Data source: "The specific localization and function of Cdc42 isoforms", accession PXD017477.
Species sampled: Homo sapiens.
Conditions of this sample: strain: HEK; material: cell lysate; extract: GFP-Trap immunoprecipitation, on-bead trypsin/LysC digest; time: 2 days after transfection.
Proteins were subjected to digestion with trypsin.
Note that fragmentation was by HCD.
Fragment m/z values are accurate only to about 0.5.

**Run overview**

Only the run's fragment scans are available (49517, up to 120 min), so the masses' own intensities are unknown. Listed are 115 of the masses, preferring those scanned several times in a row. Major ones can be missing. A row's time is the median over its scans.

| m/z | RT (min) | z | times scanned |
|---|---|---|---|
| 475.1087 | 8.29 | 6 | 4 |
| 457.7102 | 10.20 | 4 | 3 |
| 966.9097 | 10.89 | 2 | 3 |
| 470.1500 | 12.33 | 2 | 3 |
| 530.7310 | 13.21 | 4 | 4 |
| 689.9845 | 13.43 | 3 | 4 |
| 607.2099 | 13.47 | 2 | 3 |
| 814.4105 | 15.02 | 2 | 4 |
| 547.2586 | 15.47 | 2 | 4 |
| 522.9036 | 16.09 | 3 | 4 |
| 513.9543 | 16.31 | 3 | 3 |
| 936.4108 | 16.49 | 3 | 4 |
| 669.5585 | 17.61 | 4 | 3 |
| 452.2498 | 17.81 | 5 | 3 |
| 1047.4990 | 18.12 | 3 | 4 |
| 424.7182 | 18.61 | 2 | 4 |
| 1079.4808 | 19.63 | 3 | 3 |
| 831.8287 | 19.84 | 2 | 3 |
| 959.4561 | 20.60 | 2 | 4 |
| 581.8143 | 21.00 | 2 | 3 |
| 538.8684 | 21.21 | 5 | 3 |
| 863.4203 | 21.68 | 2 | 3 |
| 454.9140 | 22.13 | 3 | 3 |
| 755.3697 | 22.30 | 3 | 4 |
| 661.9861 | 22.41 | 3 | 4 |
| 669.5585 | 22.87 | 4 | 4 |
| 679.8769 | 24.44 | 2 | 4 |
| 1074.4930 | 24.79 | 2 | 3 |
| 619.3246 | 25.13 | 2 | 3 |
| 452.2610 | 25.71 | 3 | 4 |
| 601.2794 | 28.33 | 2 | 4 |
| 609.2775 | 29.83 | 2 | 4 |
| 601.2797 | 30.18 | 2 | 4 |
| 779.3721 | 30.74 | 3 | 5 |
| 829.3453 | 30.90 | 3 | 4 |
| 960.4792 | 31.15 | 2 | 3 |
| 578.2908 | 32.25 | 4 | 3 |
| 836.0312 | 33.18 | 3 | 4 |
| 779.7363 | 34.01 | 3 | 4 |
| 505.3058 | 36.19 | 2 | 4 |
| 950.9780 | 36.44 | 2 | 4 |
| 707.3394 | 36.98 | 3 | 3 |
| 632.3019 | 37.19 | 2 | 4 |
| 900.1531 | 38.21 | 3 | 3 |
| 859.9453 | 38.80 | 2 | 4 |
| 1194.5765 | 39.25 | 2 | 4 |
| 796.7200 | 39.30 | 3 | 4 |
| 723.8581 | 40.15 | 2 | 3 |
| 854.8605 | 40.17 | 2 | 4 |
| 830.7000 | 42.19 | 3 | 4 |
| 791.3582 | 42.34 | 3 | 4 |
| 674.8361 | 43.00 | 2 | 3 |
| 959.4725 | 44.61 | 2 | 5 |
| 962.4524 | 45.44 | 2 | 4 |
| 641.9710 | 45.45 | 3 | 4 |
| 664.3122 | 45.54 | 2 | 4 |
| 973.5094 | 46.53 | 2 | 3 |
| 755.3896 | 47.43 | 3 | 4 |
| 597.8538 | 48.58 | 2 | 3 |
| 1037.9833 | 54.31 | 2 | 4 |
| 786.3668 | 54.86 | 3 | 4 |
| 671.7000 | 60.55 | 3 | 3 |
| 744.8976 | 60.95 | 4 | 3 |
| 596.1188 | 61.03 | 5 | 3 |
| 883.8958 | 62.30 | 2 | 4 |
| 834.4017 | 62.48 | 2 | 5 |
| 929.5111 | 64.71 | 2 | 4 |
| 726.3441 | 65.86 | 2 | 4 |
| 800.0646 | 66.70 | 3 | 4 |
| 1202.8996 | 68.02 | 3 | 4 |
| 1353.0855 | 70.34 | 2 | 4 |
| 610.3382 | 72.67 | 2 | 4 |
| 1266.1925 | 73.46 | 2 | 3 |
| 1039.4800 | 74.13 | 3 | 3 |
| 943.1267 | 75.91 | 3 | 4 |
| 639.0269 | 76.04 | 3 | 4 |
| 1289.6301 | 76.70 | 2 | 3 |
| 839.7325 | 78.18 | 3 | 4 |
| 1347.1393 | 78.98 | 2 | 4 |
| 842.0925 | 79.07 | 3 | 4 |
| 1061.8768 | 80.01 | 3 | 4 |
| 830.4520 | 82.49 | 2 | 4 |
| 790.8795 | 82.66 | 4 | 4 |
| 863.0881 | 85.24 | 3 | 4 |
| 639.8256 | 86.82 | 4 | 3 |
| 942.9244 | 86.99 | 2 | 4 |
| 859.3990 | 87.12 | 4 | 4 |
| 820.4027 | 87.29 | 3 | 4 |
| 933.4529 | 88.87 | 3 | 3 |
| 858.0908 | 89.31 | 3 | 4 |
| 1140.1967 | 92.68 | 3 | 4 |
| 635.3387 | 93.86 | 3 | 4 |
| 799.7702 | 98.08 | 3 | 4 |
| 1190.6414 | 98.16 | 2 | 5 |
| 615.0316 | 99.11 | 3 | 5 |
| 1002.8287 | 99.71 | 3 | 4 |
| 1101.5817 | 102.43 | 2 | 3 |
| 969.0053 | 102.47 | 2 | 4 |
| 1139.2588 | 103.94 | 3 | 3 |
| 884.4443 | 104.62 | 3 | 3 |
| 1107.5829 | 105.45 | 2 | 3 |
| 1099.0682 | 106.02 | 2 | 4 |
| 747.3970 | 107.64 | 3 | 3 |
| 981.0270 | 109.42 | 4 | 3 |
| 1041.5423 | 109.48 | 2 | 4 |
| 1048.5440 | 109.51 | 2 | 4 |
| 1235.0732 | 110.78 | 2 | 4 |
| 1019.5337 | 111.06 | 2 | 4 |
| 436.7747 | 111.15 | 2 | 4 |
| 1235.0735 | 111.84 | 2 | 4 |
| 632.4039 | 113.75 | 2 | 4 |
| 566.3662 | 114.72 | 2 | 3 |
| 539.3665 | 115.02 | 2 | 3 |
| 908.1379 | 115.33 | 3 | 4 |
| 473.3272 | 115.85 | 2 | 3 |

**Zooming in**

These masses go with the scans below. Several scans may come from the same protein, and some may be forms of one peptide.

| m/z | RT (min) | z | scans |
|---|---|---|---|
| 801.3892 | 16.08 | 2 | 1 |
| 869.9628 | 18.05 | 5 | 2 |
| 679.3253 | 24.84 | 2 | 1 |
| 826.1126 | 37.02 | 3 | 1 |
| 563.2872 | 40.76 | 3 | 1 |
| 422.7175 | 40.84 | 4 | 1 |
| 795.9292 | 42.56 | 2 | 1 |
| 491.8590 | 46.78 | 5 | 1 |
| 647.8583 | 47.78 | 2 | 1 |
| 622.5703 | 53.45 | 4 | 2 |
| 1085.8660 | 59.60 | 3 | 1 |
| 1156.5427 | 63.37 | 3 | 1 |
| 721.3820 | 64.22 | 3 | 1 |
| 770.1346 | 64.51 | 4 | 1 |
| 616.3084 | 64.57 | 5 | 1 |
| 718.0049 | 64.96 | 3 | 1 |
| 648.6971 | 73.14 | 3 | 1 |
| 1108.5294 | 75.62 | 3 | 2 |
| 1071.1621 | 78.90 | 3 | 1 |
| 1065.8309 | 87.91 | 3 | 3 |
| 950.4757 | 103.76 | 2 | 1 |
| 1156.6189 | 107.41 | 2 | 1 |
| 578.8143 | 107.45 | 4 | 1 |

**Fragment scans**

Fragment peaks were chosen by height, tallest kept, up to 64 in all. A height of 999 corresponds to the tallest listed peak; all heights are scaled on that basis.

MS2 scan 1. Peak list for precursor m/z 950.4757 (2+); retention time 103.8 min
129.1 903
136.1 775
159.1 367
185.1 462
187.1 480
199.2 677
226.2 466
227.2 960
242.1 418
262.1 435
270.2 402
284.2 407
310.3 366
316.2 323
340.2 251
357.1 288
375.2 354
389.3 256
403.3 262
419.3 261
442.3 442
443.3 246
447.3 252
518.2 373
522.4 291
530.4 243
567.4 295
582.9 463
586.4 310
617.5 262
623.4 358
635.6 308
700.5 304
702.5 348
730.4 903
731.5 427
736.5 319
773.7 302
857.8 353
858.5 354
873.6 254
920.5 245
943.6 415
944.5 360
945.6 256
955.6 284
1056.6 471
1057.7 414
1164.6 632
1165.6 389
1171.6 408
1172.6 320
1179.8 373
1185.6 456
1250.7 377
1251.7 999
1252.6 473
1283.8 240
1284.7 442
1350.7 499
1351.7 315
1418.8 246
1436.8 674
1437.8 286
Call: none found

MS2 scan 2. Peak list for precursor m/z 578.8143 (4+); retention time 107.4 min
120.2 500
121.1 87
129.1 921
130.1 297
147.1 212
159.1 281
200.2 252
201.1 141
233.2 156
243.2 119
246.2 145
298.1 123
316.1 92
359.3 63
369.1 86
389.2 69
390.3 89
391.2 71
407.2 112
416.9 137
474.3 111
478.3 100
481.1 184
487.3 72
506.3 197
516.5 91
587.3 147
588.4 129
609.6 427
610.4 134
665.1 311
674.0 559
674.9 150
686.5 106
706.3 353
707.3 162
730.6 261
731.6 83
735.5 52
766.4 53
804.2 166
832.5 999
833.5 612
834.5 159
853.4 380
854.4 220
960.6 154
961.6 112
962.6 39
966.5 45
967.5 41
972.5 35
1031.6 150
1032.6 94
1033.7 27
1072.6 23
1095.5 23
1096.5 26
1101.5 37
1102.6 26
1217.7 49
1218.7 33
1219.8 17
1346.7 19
Call: DKYVAEFLEWAKPFTQLVK, probability 99%
Peak labels:
m/z 120.2: immonium F
m/z 129.1: y(1)-18
m/z 147.1: y(1)
m/z 159.1: immonium W
m/z 246.2: y(2)
m/z 359.3: y(3)
m/z 389.2: b(3)-18
m/z 390.3: b(3)-17
m/z 407.2: b(3)
m/z 416.9: y(7)^2
m/z 478.3: a(4)
m/z 481.1: y(8)^2
m/z 487.3: y(4)
m/z 506.3: b(4)
m/z 516.5: y(9)^2
m/z 588.4: y(5)
m/z 609.6: y(10)^2
m/z 665.1: y(11)-18^2
m/z 674.0: y(11)^2
m/z 706.3: b(6)
m/z 707.3: b(6) isotope
m/z 730.6: y(12)^2
m/z 735.5: y(6)
m/z 804.2: y(13)^2
m/z 832.5: y(7)
m/z 833.5: y(7) isotope
m/z 853.4: b(7)
m/z 854.4: b(7) isotope
m/z 960.6: y(8)
m/z 961.6: y(8) isotope
m/z 966.5: b(8)
m/z 1031.6: y(9)
m/z 1032.6: y(9) isotope
m/z 1095.5: b(9)
m/z 1217.7: y(10)
m/z 1218.7: y(10) isotope
m/z 1346.7: y(11)

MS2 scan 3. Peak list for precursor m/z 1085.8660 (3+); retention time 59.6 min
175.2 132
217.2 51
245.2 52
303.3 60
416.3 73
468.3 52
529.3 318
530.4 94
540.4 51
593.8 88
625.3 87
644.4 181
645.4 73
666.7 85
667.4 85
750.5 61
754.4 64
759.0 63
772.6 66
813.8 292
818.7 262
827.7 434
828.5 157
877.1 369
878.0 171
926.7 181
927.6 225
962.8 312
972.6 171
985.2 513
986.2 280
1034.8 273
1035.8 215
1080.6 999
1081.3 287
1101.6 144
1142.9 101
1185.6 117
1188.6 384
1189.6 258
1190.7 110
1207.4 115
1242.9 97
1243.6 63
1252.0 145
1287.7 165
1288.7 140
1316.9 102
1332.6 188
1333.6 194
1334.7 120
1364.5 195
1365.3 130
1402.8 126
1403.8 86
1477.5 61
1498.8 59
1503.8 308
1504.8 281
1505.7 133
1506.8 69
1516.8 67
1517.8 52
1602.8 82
Call: IMNHEERFQFPSHVTDVSEEAKDLIQR, probability 99%
Peak labels:
m/z 175.2: y(1)
m/z 217.2: a(2)
m/z 245.2: b(2)
m/z 303.3: y(2)
m/z 416.3: y(3)
m/z 468.3: a(4)
m/z 529.3: y(4)
m/z 530.4: y(4) isotope
m/z 625.3: b(5)
m/z 644.4: y(5)
m/z 645.4: y(5) isotope
m/z 759.0: b(12)^2
m/z 772.6: y(6)
m/z 827.7: b(13)^2
m/z 877.1: b(14)^2
m/z 927.6: b(15)^2
m/z 962.8: y(17)^2
m/z 972.6: y(8)
m/z 985.2: b(16)^2 or b(25)^3
m/z 1034.8: b(17)^2
m/z 1101.6: y(9)
m/z 1142.9: b(19)^2
m/z 1185.6: b(9)
m/z 1188.6: y(10)
m/z 1189.6: y(10) isotope
m/z 1207.4: b(20)^2
m/z 1242.9: b(21)^2 or y(21)-18^2
m/z 1252.0: y(21)^2
m/z 1287.7: y(11)
m/z 1288.7: y(11) isotope
m/z 1332.6: b(10)
m/z 1333.6: b(10) isotope
m/z 1364.5: b(23)^2
m/z 1402.8: y(12)
m/z 1403.8: y(12) isotope
m/z 1477.5: b(25)^2
m/z 1498.8: b(12)-18
m/z 1503.8: y(13)
m/z 1504.8: y(13) isotope
m/z 1516.8: b(12)
m/z 1517.8: b(12) isotope
m/z 1602.8: y(14)

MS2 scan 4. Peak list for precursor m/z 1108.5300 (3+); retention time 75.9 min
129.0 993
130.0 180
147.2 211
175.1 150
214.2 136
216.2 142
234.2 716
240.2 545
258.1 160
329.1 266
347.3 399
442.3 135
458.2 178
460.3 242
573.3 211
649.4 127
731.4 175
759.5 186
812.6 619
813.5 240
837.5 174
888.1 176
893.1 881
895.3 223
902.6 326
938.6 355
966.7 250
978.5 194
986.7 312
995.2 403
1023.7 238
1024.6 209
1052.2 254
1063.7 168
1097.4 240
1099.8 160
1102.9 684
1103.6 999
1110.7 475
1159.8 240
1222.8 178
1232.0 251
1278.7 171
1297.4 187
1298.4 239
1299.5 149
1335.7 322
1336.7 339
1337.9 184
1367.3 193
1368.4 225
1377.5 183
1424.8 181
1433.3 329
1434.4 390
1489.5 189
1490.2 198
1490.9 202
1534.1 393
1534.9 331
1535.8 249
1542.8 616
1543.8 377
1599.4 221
Call: unknown

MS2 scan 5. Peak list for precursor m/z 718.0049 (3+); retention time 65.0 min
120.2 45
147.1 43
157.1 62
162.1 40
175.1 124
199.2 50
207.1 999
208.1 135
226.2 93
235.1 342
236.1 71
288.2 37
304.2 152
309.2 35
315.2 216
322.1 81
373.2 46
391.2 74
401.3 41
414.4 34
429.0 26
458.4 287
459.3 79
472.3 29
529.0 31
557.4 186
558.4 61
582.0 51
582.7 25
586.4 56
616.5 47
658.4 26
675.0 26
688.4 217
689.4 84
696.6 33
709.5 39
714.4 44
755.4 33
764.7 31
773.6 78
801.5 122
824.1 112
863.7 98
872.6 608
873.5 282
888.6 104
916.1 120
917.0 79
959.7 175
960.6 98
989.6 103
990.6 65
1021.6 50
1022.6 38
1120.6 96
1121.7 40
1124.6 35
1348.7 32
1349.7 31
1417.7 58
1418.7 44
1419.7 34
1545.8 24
Call: SFSSPTQCS[-18.0106]H[+15.9949]CTSLMVGLIR, probability 40%
Peak labels:
m/z 120.2: immonium F
m/z 157.1: y(1)-18
m/z 175.1: y(1)
m/z 207.1: a(2)
m/z 235.1: b(2)
m/z 288.2: y(2)
m/z 304.2: b(3)-18
m/z 322.1: b(3)
m/z 391.2: b(4)-18
m/z 401.3: y(3)
m/z 458.4: y(4)
m/z 459.3: y(4) isotope
m/z 557.4: y(5)
m/z 558.4: y(5) isotope
m/z 688.4: y(6)
m/z 689.4: y(6) isotope
m/z 709.5: y(13)^2
m/z 773.6: y(14)^2
m/z 801.5: y(7)
m/z 824.1: y(15)^2
m/z 863.7: y(16)-18^2
m/z 872.6: y(16)^2
m/z 888.6: y(8)
m/z 916.1: y(17)^2
m/z 959.7: y(18)^2
m/z 989.6: y(9)
m/z 990.6: y(9) isotope
m/z 1417.7: y(13)
m/z 1418.7: y(13) isotope
m/z 1545.8: y(14)

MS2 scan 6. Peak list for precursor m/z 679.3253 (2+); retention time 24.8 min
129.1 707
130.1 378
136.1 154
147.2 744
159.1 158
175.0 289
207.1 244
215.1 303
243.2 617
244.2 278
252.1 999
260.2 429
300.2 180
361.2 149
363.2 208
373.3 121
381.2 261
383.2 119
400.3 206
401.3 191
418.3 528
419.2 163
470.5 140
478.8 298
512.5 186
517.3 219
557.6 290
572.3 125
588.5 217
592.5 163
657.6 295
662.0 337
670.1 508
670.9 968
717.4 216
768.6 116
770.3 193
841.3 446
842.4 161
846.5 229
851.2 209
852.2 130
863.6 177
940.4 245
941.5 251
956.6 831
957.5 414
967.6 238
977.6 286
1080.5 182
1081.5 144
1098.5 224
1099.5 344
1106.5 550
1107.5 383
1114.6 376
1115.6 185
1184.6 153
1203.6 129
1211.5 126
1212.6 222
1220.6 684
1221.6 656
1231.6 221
Call: HNEMEEAVGTIK, probability 99%
Peak labels:
m/z 129.1: y(1)-18
m/z 147.2: y(1)
m/z 243.2: y(2)-17
m/z 252.1: b(2)
m/z 260.2: y(2)
m/z 361.2: y(3)
m/z 363.2: b(3)-18
m/z 381.2: b(3)
m/z 400.3: y(4)-18
m/z 418.3: y(4)
m/z 419.2: y(4) isotope
m/z 517.3: y(5)
m/z 588.5: y(6)
m/z 670.1: parent-18^2
m/z 717.4: y(7)
m/z 770.3: b(6)
m/z 841.3: b(7)
m/z 842.4: b(7) isotope
m/z 846.5: y(8)
m/z 940.4: b(8)
m/z 977.6: y(9)
m/z 1080.5: b(10)-18
m/z 1081.5: b(10)-18 isotope
m/z 1098.5: b(10)
m/z 1106.5: y(10)
m/z 1107.5: y(10) isotope
m/z 1203.6: y(11)-17
m/z 1211.5: b(11)
m/z 1220.6: y(11)
m/z 1221.6: y(11) isotope

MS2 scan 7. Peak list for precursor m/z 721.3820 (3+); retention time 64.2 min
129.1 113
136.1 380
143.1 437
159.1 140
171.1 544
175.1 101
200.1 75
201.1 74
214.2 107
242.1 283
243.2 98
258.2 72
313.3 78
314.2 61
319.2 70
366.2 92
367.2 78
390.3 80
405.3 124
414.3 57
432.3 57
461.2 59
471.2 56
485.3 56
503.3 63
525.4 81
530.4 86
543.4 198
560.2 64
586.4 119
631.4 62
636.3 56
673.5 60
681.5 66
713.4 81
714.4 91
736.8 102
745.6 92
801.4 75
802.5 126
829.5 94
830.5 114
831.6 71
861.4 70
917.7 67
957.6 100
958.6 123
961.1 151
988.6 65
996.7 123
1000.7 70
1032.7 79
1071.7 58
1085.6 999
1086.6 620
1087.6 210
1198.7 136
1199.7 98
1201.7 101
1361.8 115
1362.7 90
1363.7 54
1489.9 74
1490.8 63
Call: VAASCGAIQYIPTELDQVRK, probability 90%
Peak labels:
m/z 129.1: y(1)-18
m/z 136.1: immonium Y
m/z 143.1: a(2)
m/z 171.1: b(2)
m/z 242.1: b(3)
m/z 414.3: b(5)-18
m/z 432.3: b(5)
m/z 461.2: a(6)
m/z 471.2: b(6)-18
m/z 530.4: y(4)
m/z 543.4: y(9)^2
m/z 560.2: b(7)
m/z 681.5: y(11)^2
m/z 745.6: y(12)^2
m/z 801.4: b(9)
m/z 917.7: y(16)^2
m/z 961.1: y(17)^2
m/z 988.6: y(8)
m/z 996.7: y(18)^2
m/z 1085.6: y(9)
m/z 1086.6: y(9) isotope
m/z 1198.7: y(10)
m/z 1199.7: y(10) isotope
m/z 1361.8: y(11)
m/z 1362.7: y(11) isotope
m/z 1489.9: y(12)
m/z 1490.8: y(12) isotope

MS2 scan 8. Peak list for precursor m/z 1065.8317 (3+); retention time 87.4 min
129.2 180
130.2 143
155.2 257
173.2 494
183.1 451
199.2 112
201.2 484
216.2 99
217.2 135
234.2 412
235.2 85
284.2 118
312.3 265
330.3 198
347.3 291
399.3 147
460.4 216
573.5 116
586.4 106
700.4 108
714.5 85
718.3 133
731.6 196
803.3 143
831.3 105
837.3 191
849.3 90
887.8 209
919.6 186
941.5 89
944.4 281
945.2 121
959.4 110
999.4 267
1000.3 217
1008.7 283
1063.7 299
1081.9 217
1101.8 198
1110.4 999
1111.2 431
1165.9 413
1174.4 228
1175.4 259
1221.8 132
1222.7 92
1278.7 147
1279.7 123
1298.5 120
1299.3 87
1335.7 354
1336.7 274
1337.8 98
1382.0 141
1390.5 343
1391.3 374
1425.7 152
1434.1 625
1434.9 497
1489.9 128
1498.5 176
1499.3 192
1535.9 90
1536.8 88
Call: unknown

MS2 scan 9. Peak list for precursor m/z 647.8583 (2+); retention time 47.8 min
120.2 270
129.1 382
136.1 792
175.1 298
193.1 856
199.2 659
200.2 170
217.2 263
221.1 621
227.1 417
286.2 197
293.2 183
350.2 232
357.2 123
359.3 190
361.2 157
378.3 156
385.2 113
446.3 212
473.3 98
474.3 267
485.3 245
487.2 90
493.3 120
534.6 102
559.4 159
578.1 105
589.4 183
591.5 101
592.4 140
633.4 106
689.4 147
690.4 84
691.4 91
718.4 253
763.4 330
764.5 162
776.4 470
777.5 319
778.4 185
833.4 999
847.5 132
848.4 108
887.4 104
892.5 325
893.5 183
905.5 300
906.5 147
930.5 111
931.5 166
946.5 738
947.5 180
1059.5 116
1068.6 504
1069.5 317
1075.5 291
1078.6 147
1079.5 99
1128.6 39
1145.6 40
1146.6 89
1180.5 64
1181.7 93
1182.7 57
Call: LLYEALVDCKK, probability 90%
Peak labels:
m/z 129.1: y(1)-18
m/z 136.1: immonium Y
m/z 199.2: a(2)
m/z 227.1: b(2)
m/z 361.2: y(3)-17
m/z 378.3: y(3)
m/z 493.3: y(4)
m/z 591.5: y(10)^2
m/z 592.4: y(5)
m/z 776.4: y(7)
m/z 905.5: y(8)
m/z 906.5: y(8) isotope
m/z 1068.6: y(9)
m/z 1069.5: y(9) isotope
m/z 1181.7: y(10)
m/z 1182.7: y(10) isotope

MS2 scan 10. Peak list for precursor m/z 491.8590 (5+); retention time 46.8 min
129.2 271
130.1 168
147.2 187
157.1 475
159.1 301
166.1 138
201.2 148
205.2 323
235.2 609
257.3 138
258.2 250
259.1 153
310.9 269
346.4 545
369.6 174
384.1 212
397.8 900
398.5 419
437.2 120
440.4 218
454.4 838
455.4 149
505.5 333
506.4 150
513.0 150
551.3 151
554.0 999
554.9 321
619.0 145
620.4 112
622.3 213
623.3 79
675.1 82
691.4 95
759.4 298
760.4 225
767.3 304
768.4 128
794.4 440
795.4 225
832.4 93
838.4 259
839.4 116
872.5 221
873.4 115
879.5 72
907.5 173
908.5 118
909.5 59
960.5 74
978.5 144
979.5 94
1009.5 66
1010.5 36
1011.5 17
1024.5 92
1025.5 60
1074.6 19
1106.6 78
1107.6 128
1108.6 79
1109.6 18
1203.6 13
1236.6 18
Call: HRLVNACLAEELPHIHAFEQK, probability 90%
Peak labels:
m/z 147.2: y(1)
m/z 258.2: y(2)-17
m/z 310.9: b(5)^2
m/z 346.4: b(6)^2
m/z 397.8: b(7)^2
m/z 454.4: b(8)^2
m/z 505.5: y(8)^2
m/z 551.3: y(4)
m/z 554.0: y(9)^2 or b(10)^2
m/z 619.0: b(11)^2
m/z 620.4: b(5)
m/z 622.3: y(5)
m/z 623.3: y(5) isotope
m/z 675.1: y(11)^2
m/z 691.4: b(6)
m/z 759.4: y(6)
m/z 794.4: b(7)
m/z 795.4: b(7) isotope
m/z 872.5: y(7)
m/z 873.4: y(7) isotope
m/z 879.5: a(8)
m/z 907.5: b(8)
m/z 908.5: b(8) isotope
m/z 960.5: b(9)-18
m/z 978.5: b(9)
m/z 979.5: b(9) isotope
m/z 1009.5: y(8)
m/z 1010.5: y(8) isotope
m/z 1106.6: y(9)
m/z 1107.6: b(10)
m/z 1108.6: b(10) isotope
m/z 1236.6: b(11)

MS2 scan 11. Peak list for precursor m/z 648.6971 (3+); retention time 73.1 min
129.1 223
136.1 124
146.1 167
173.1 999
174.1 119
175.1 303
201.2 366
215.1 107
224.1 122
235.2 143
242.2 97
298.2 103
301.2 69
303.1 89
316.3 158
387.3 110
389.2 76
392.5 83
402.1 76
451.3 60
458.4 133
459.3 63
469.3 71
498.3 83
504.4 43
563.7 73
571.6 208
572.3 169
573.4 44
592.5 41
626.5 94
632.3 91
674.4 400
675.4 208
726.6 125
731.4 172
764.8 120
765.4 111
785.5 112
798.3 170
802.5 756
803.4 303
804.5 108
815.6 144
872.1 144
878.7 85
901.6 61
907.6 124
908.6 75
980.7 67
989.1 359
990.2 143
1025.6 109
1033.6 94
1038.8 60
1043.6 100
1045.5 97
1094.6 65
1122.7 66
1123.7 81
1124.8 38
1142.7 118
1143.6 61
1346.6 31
Call: KFNEIVAPGSVQCLAVLR, probability 90%
Peak labels:
m/z 175.1: y(1)
m/z 387.3: y(3)
m/z 451.3: y(8)^2
m/z 458.4: y(4)
m/z 632.3: b(5)
m/z 674.4: y(6)
m/z 675.4: y(6) isotope
m/z 731.4: b(6)
m/z 785.5: b(7)-17 or y(7)-17
m/z 802.5: y(7) or b(7)
m/z 901.6: y(8)
m/z 1025.6: b(10)-18
m/z 1043.6: b(10)
m/z 1045.5: y(10)
m/z 1142.7: y(11) or b(11)

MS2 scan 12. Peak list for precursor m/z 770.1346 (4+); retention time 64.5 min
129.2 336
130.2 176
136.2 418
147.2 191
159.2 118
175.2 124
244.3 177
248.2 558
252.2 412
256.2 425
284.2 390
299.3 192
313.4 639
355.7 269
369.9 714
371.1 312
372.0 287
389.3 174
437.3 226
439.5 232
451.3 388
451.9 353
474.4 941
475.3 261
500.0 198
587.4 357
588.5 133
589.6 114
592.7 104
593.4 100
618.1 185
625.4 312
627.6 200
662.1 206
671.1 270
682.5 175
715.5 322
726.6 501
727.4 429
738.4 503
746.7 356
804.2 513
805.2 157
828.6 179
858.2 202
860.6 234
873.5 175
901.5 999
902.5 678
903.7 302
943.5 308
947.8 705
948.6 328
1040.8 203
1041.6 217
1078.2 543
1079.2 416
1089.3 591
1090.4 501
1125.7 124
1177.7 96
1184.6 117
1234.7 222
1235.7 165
Call: NHHVHLYPWSSLDGAEGSFDIKLPETK, probability 99%
Peak labels:
m/z 129.2: y(1)-18
m/z 136.2: immonium Y
m/z 147.2: y(1)
m/z 159.2: immonium W
m/z 248.2: y(2)
m/z 252.2: b(2)
m/z 313.4: b(5)^2
m/z 369.9: b(6)^2
m/z 389.3: b(3)
m/z 451.3: b(7)^2
m/z 474.4: y(4)
m/z 475.3: y(4) isotope
m/z 500.0: b(8)^2
m/z 587.4: y(5)
m/z 588.5: y(5) isotope
m/z 618.1: y(11)^2
m/z 625.4: b(5)
m/z 682.5: y(12)^2
m/z 715.5: y(6)
m/z 726.6: y(20)^3
m/z 738.4: b(6)
m/z 746.7: y(14)^2
m/z 804.2: y(15)^2
m/z 828.6: y(7)
m/z 858.2: b(15)^2
m/z 860.6: y(16)^2
m/z 873.5: a(7)
m/z 901.5: b(7)
m/z 902.5: b(7) isotope
m/z 943.5: y(8)
m/z 947.8: y(18)^2
m/z 1040.8: y(19)^2
m/z 1089.3: y(20)^2
m/z 1125.7: b(20)^2
m/z 1177.7: y(10)
m/z 1184.6: b(9)
m/z 1234.7: y(11)
m/z 1235.7: y(11) isotope

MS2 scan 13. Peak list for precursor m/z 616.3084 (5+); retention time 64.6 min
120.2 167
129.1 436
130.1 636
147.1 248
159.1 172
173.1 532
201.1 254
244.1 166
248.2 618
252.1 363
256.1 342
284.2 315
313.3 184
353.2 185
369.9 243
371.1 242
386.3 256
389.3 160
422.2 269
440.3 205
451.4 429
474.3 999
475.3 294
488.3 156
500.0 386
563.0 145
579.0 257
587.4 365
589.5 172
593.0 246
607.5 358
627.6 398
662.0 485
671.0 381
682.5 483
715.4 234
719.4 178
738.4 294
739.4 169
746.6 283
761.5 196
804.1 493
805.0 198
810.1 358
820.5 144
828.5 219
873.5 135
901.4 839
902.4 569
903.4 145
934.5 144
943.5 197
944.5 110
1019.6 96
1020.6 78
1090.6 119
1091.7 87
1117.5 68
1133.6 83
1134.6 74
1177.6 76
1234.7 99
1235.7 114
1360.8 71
Same neutral mass as scan 12, at another charge and at about the same time. Shared peaks include scan 12's y(6), y(7), y(8), y(10), y(11), y(12)^2, y(14)^2 and y(15)^2.
Call: NHHVHLYPWSSLDGAEGSFDIKLPETK, probability 99%
Peak labels:
m/z 120.2: immonium F
m/z 129.1: y(1)-18
m/z 130.1: y(1)-17
m/z 147.1: y(1)
m/z 159.1: immonium W
m/z 248.2: y(2)
m/z 252.1: b(2)
m/z 313.3: b(5)^2
m/z 369.9: b(6)^2
m/z 389.3: b(3)
m/z 451.4: b(7)^2
m/z 474.3: y(4)
m/z 475.3: y(4) isotope
m/z 488.3: b(4)
m/z 500.0: b(8)^2
m/z 587.4: y(5)
m/z 589.5: y(10)^2
m/z 593.0: b(9)^2
m/z 682.5: y(12)^2
m/z 715.4: y(6)
m/z 738.4: b(6)
m/z 739.4: b(6) isotope
m/z 746.6: y(14)^2
m/z 804.1: y(15)^2
m/z 828.5: y(7)
m/z 873.5: a(7)
m/z 901.4: b(7)
m/z 902.4: b(7) isotope
m/z 943.5: y(8)
m/z 944.5: y(8) isotope
m/z 1090.6: y(9)
m/z 1091.7: y(9) isotope
m/z 1177.6: y(10)
m/z 1234.7: y(11)

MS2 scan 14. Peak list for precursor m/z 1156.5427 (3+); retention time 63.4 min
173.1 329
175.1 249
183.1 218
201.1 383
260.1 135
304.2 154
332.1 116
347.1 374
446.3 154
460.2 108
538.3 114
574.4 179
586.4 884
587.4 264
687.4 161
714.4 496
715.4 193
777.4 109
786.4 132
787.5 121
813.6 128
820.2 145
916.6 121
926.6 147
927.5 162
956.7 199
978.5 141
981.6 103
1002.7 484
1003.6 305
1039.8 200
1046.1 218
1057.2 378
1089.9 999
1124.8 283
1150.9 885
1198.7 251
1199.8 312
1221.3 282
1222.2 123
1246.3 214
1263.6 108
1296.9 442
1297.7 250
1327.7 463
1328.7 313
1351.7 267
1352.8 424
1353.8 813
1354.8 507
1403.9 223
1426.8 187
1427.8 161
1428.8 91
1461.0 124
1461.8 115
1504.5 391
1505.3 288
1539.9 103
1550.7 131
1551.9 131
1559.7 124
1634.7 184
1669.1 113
Call: SIMQSNTLTKDEDVQ(deam)RDLEHSLQMEAYER, probability 40% or SIMQSN(deam)TLTKDEDVQRDLEHSLQMEAYER, probability 25% or SIMQSNTLTKDEDVQRDLEHSLQMEAYER as its M+1 isotope, probability 5%
Peak labels (best match):
m/z 173.1: a(2)
m/z 175.1: y(1)
m/z 183.1: b(2)-18
m/z 201.1: b(2)
m/z 304.2: y(2)
m/z 332.1: b(3)
m/z 460.2: b(4)
m/z 538.3: y(4)
m/z 926.6: y(7)
m/z 1002.7: y(16)^2
m/z 1089.9: y(27)^3
m/z 1150.9: parent-18^3
m/z 1263.6: y(10)
m/z 1296.9: y(21)^2
m/z 1353.8: y(22)^2
m/z 1504.5: y(25)^2
m/z 1559.7: y(26)-18^2
m/z 1634.7: y(27)^2

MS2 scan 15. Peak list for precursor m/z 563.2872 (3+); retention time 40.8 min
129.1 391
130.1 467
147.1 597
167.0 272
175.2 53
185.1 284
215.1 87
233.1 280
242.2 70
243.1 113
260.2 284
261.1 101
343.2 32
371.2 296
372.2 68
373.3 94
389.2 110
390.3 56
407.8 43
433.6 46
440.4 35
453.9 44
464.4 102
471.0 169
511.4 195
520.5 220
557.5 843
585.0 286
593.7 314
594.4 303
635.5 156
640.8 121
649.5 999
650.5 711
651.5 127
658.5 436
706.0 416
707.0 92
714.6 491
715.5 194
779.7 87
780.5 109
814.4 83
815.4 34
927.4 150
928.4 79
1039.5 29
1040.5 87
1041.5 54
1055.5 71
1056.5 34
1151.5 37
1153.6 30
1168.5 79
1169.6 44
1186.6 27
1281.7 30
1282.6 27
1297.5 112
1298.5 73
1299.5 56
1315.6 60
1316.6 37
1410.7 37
Call: EMQLHREDFEIIK, probability 99%
Peak labels:
m/z 129.1: y(1)-18
m/z 130.1: y(1)-17
m/z 147.1: y(1)
m/z 233.1: a(2)
m/z 242.2: y(2)-18
m/z 243.1: b(2)-18 or y(2)-17
m/z 260.2: y(2)
m/z 371.2: b(3)-18
m/z 373.3: y(3)
m/z 389.2: b(3)
m/z 453.9: b(7)-18^2
m/z 511.4: b(8)-18^2
m/z 520.5: b(8)^2 or y(12)^3
m/z 557.5: parent-18^3
m/z 585.0: b(9)-18^2 or y(9)-18^2
m/z 593.7: b(9)^2 or y(9)^2
m/z 649.5: y(5)
m/z 658.5: b(10)^2
m/z 714.6: y(11)^2
m/z 779.7: y(12)^2
m/z 1039.5: b(8)
m/z 1281.7: y(10)-18
m/z 1282.6: y(10)-18 isotope
m/z 1297.5: b(10)-18
m/z 1315.6: b(10)
m/z 1316.6: b(10) isotope

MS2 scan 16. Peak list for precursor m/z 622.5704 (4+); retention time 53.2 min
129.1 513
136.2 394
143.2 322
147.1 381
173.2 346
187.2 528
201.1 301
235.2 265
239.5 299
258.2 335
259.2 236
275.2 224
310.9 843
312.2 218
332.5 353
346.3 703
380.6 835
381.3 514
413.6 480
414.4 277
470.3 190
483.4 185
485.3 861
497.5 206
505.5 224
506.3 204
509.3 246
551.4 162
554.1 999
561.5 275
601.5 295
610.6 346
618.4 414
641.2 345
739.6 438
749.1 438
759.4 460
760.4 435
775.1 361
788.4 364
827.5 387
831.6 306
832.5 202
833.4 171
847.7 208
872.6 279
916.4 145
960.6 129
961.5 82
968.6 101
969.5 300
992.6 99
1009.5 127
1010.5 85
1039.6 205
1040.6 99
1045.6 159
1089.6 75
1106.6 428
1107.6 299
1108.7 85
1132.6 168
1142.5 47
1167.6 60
Call: HRLVNAC[+31.9898]LAEELPHIHAFEQK, probability 40%
Peak labels:
m/z 129.1: y(1)-18
m/z 147.1: y(1)
m/z 275.2: y(2)
m/z 310.9: b(5)^2
m/z 346.3: b(6)^2
m/z 380.6: b(10)^3 or y(6)^2
m/z 413.6: b(7)^2
m/z 470.3: b(8)^2
m/z 505.5: y(8)^2
m/z 551.4: y(4)
m/z 561.5: b(10)-18^2
m/z 601.5: y(10)-18^2
m/z 610.6: y(10)^2
m/z 618.4: parent-18^4
m/z 739.6: y(12)^2
m/z 759.4: y(6)
m/z 775.1: y(13)^2
m/z 831.6: y(14)^2
m/z 872.6: y(7)
m/z 992.6: b(9)-18 or y(8)-17
m/z 1009.5: y(8)
m/z 1089.6: y(9)-17
m/z 1106.6: y(9)
m/z 1107.6: y(9) isotope

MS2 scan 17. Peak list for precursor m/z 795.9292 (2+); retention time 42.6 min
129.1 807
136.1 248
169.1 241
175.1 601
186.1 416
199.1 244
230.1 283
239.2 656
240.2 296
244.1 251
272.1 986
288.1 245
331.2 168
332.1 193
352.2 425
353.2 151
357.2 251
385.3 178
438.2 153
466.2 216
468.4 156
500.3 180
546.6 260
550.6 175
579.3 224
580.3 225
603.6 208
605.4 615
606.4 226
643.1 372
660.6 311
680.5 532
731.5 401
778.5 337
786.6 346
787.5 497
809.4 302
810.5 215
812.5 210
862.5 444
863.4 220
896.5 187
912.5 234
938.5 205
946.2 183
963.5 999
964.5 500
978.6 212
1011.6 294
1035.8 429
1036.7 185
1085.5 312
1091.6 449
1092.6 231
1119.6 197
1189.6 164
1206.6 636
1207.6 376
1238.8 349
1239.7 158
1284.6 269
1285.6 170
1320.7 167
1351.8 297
Call: TGLIDKTQEPFSVR, probability 99%
Peak labels:
m/z 175.1: y(1)
m/z 244.1: a(3)
m/z 272.1: b(3)
m/z 357.2: a(4)
m/z 385.3: b(4)
m/z 500.3: b(5)
m/z 546.6: y(9)^2
m/z 605.4: y(5)
m/z 606.4: y(5) isotope
m/z 660.6: y(11)^2
m/z 786.6: parent-18^2
m/z 862.5: y(7)
m/z 863.4: y(7) isotope
m/z 963.5: y(8)
m/z 964.5: y(8) isotope
m/z 1091.6: y(9)
m/z 1092.6: y(9) isotope
m/z 1189.6: y(10)-17
m/z 1206.6: y(10)
m/z 1207.6: y(10) isotope

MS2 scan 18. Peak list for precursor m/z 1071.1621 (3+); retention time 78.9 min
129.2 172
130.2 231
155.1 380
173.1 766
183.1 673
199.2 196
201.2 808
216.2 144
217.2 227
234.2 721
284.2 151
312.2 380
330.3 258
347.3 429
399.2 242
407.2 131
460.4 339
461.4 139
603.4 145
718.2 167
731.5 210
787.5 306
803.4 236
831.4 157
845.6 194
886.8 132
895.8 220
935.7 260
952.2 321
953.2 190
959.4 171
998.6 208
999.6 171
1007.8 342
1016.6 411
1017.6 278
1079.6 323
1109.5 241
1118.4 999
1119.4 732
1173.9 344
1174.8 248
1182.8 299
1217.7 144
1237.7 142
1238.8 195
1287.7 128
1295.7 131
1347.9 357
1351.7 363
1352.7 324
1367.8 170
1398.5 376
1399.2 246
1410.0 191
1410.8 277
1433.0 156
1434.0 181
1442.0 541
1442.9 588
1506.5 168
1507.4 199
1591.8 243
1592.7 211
Call: ESE[-18.0106]SCDCLQGFQLTHSLGGGTGSGM[+15.9949]GTLLISK, probability 15% or E[-18.0106]SESCDCLQGFQLTHSLGGGTGSGM[+15.9949]GTLLISK, probability 10% or ESES[-18.0106]CDCLQGFQLTHSLGGGTGSGM[+15.9949]GTLLISK, probability 5% or ES[-18.0106]ESCDCLQGFQLTHSLGGGTGSGM[+15.9949]GTLLISK, probability 5%
Peak labels (best match):
m/z 129.2: y(1)-18
m/z 130.2: y(1)-17
m/z 216.2: y(2)-18
m/z 217.2: b(2) or y(2)-17
m/z 234.2: y(2)
m/z 330.3: y(3)-17
m/z 347.3: y(3)
m/z 460.4: y(4)
m/z 461.4: y(4) isotope
m/z 718.2: b(7)-18
m/z 731.5: y(7)
m/z 886.8: y(19)-18^2
m/z 895.8: y(19)^2
m/z 935.7: y(9)
m/z 952.2: y(20)^2
m/z 959.4: b(9)-18 or b(18)^2
m/z 1079.6: y(11)
m/z 1118.4: y(23)^2
m/z 1237.7: y(13)
m/z 1238.8: y(25)^2
m/z 1347.9: y(27)^2
m/z 1351.7: y(15)
m/z 1352.7: y(15) isotope
m/z 1367.8: b(28)-18^2
m/z 1399.2: y(28)^2
m/z 1442.9: y(29)^2

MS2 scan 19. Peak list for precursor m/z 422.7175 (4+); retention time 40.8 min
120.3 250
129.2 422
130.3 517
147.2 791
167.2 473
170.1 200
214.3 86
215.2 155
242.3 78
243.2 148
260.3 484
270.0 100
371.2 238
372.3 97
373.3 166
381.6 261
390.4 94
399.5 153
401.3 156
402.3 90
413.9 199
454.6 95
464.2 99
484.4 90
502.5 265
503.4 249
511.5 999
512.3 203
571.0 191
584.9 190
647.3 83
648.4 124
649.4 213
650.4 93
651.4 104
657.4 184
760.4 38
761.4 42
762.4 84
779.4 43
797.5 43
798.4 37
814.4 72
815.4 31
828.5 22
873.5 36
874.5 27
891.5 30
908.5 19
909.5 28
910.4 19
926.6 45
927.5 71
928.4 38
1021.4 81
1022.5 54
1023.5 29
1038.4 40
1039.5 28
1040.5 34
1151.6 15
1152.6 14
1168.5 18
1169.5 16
The same neutral mass as scan 15, in a different charge state and at about the same time. The peaks in common include scan 15's y(1), y(2), y(3) and y(5).
Call: EMQLHREDFEIIK, probability 99%
Peak labels:
m/z 120.3: immonium F
m/z 129.2: y(1)-18
m/z 147.2: y(1)
m/z 242.3: y(2)-18
m/z 243.2: y(2)-17 or b(2)-18
m/z 260.3: y(2)
m/z 371.2: b(3)-18
m/z 373.3: y(3)
m/z 484.4: y(4)-18 or b(4)-18
m/z 502.5: y(4)
m/z 511.5: b(8)-18^2
m/z 584.9: b(9)-18^2 or y(9)-18^2
m/z 649.4: y(5)
m/z 762.4: b(12)-18^2

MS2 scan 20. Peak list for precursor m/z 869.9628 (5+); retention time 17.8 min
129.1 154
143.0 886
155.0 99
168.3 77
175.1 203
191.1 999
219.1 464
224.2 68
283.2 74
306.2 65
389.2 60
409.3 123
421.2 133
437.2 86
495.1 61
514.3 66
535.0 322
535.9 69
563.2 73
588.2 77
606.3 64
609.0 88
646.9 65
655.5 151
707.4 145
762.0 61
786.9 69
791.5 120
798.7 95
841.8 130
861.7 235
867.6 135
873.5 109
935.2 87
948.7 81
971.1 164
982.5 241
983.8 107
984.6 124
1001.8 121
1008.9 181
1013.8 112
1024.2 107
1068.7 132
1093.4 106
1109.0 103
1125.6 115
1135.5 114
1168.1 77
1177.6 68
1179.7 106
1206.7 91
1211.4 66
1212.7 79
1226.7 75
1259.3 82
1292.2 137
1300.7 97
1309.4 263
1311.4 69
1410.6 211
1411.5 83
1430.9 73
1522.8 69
Call: SMSDPDQDFDKEPDSDSTKHSTPSNSSNPSGPPS(ph)PNSPHR, probability 75% or SMSDPDQDFDKEPDSDSTKHSTPSNSSNPSGPPSPNS(ph)PHR, probability 15%
Peak labels (best match):
m/z 175.1: y(1)
m/z 191.1: a(2)
m/z 219.1: b(2)
m/z 306.2: b(3)
m/z 389.2: y(7)-98^2
m/z 409.3: y(3)
m/z 421.2: b(4)
m/z 514.3: y(10)-98^2
m/z 535.0: y(9)^2
m/z 563.2: y(10)^2
m/z 606.3: y(12)-98^2
m/z 655.5: y(12)^2
m/z 707.4: y(6)
m/z 873.5: y(8)-98
m/z 948.7: y(18)^2 or b(17)^2
m/z 984.6: y(28)^3
m/z 1068.7: y(9) or b(30)-18^3
m/z 1125.6: y(10)
m/z 1212.7: y(11)
m/z 1309.4: y(12) or y(36)^3

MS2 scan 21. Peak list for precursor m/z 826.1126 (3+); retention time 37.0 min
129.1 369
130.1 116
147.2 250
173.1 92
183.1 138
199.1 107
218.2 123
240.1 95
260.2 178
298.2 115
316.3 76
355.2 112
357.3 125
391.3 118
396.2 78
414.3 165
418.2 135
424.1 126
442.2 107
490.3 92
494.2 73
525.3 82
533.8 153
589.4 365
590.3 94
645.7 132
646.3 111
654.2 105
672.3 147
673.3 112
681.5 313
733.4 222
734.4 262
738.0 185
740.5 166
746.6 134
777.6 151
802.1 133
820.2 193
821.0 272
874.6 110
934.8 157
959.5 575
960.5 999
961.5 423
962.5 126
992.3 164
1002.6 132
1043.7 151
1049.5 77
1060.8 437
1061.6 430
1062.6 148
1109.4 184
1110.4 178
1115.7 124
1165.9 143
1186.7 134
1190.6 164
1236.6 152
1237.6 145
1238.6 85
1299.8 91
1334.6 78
Call: KEVHDSESHQLALQKEILMLK, probability 99%
Peak labels:
m/z 129.1: y(1)-18
m/z 147.2: y(1)
m/z 240.1: b(2)-18
m/z 260.2: y(2)
m/z 357.3: b(3)
m/z 391.3: y(3)
m/z 396.2: y(10)^3
m/z 494.2: b(4)
m/z 525.3: b(9)^2
m/z 589.4: b(10)^2
m/z 645.7: b(11)^2
m/z 672.3: b(12)-18^2
m/z 681.5: b(12)^2
m/z 738.0: b(13)^2
m/z 746.6: y(6)
m/z 777.6: b(20)^3 or y(20)-18^3
m/z 802.1: b(14)^2
m/z 820.2: parent-18^3
m/z 874.6: y(7)
m/z 934.8: y(16)^2
m/z 992.3: y(17)^2
m/z 1002.6: y(8)
m/z 1043.7: b(18)^2
m/z 1049.5: b(9)
m/z 1060.8: y(18)^2
m/z 1109.4: b(19)^2
m/z 1115.7: y(9)
m/z 1165.9: b(20)^2 or y(20)-18^2
m/z 1186.7: y(10)
m/z 1299.8: y(11)

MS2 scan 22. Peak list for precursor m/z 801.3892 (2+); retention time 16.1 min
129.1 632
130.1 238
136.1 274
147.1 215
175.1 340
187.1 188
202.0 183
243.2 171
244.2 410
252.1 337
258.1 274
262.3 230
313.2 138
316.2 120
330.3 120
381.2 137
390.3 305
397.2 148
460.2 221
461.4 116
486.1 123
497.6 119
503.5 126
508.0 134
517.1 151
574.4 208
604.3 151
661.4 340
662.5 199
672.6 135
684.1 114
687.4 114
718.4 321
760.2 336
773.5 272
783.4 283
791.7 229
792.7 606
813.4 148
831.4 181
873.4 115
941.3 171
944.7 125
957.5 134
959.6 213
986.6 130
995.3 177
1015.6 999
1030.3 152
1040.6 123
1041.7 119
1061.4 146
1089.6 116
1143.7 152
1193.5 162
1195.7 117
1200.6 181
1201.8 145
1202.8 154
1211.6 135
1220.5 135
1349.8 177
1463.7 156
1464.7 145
Call: HNEMEEAVGTIKDK as its M+1 isotope, probability 99%
Peak labels:
m/z 129.1: y(1)-18
m/z 147.1: y(1)
m/z 244.2: y(2)-18
m/z 252.1: b(2)
m/z 262.3: y(2)
m/z 381.2: b(3)
m/z 390.3: y(3)
m/z 604.3: y(5)
m/z 661.4: y(6)
m/z 791.7: parent-18^2
m/z 831.4: y(8)
m/z 1089.6: y(10)
m/z 1193.5: b(11)-18
m/z 1211.6: b(11)
m/z 1220.5: y(11)
m/z 1349.8: y(12)
m/z 1463.7: y(13)
m/z 1464.7: y(13) isotope

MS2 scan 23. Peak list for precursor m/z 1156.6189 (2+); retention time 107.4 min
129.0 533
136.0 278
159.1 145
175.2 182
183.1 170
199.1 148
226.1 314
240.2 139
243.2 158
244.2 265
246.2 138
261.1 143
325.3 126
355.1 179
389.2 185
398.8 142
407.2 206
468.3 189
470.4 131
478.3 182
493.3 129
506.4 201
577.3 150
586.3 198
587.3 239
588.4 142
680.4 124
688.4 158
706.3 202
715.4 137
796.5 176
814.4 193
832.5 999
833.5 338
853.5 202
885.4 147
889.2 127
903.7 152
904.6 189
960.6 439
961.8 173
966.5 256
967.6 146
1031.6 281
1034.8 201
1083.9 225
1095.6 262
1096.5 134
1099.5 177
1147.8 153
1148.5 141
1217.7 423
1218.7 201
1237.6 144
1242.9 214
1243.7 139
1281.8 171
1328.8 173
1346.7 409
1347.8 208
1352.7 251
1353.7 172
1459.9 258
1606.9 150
The same neutral mass as scan 2, in a different charge state and at about the same time. Shared peaks include scan 2's b(9), y(2), y(5), y(7), y(8), y(9), y(10) and y(11).
Call: DKYVAEFLEWAKPFTQLVK, probability 99%
Peak labels:
m/z 129.0: y(1)-18
m/z 136.0: immonium Y
m/z 159.1: immonium W
m/z 226.1: b(2)-18
m/z 244.2: b(2)
m/z 246.2: y(2)
m/z 389.2: b(3)-18
m/z 407.2: b(3)
m/z 470.4: y(4)-17
m/z 478.3: a(4)
m/z 506.4: b(4)
m/z 577.3: b(5)
m/z 588.4: y(5)
m/z 688.4: b(6)-18
m/z 706.3: b(6)
m/z 832.5: y(7)
m/z 833.5: y(7) isotope
m/z 853.5: b(7)
m/z 960.6: y(8)
m/z 966.5: b(8)
m/z 967.6: b(8) isotope
m/z 1031.6: y(9)
m/z 1095.6: b(9)
m/z 1096.5: b(9) isotope
m/z 1147.8: parent-18^2
m/z 1217.7: y(10)
m/z 1218.7: y(10) isotope
m/z 1281.8: b(10)
m/z 1328.8: y(11)-18
m/z 1346.7: y(11)
m/z 1347.8: y(11) isotope
m/z 1352.7: b(11)
m/z 1353.7: b(11) isotope
m/z 1459.9: y(12)
m/z 1606.9: y(13)

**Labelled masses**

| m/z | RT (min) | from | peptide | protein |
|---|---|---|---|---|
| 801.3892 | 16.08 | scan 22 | HNEMEEAVGTIKDK as its M+1 isotope | CDC42BPB |
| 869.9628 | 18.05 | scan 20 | SMSDPDQDFDKEPDSDSTKHSTPSNSSNPSGPPS(ph)PNSPHR (site uncertain) | CDC42BPB |
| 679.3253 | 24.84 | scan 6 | HNEMEEAVGTIK | CDC42BPB |
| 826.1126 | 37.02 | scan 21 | KEVHDSESHQLALQKEILMLK | CDC42BPB |
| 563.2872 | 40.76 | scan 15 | EMQLHREDFEIIK | CDC42BPB |
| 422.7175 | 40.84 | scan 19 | EMQLHREDFEIIK | CDC42BPB |
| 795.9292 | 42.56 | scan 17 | TGLIDKTQEPFSVR | RNGTT |
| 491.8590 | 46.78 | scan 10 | HRLVNACLAEELPHIHAFEQK | BOLA2 |
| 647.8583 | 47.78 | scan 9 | LLYEALVDCKK | EIF3M |
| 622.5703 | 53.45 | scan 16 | HRLVNAC[+31.9898]LAEELPHIHAFEQK (only a guess) | BOLA2, if the peptide is right |
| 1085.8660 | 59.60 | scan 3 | IMNHEERFQFPSHVTDVSEEAKDLIQR | CDC42BPB |
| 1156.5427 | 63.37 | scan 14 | SIMQSNTLTKDEDVQ(deam)RDLEHSLQMEAYER (only a guess) | CDC42BPB, if the peptide is right |
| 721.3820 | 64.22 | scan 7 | VAASCGAIQYIPTELDQVRK | EIF3M |
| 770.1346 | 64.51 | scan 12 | NHHVHLYPWSSLDGAEGSFDIKLPETK | CDC42BPB |
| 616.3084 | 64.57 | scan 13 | NHHVHLYPWSSLDGAEGSFDIKLPETK | CDC42BPB |
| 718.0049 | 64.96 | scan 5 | SFSSPTQCS[-18.0106]H[+15.9949]CTSLMVGLIR (only a guess) | CDC42BPB, if the peptide is right |
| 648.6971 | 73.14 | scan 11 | KFNEIVAPGSVQCLAVLR | CDC42BPB |
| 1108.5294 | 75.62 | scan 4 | unknown | - |
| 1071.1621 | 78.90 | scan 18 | ESE[-18.0106]SCDCLQGFQLTHSLGGGTGSGM[+15.9949]GTLLISK (only a guess) | TUBB2A (or a close relative), if the peptide is right |
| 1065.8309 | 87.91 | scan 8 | unknown | - |
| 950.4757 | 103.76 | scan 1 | unknown | - |
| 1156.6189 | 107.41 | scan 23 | DKYVAEFLEWAKPFTQLVK | CDC42BPB |
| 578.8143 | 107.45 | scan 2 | DKYVAEFLEWAKPFTQLVK | CDC42BPB |

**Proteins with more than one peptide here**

- Scans 2, 3, 6, 11, 12, 13, 15, 19, 20, 21, 22 and 23: 9 peptides of Serine/threonine-protein kinase MRCK beta (CDC42BPB, Q9Y5S2). These scans cover residues 49-80, 293-319, 717-737, 748-761, 1300-1326, 1366-1383 and 1657-1696 of its 1711 residues. Scans 5 and 14 may belong here too.
- Scans 7 and 9: 2 peptides of Eukaryotic translation initiation factor 3 subunit M (EIF3M, Q7L2H7). These scans cover residues 130-149 and 167-177 of its 374 residues.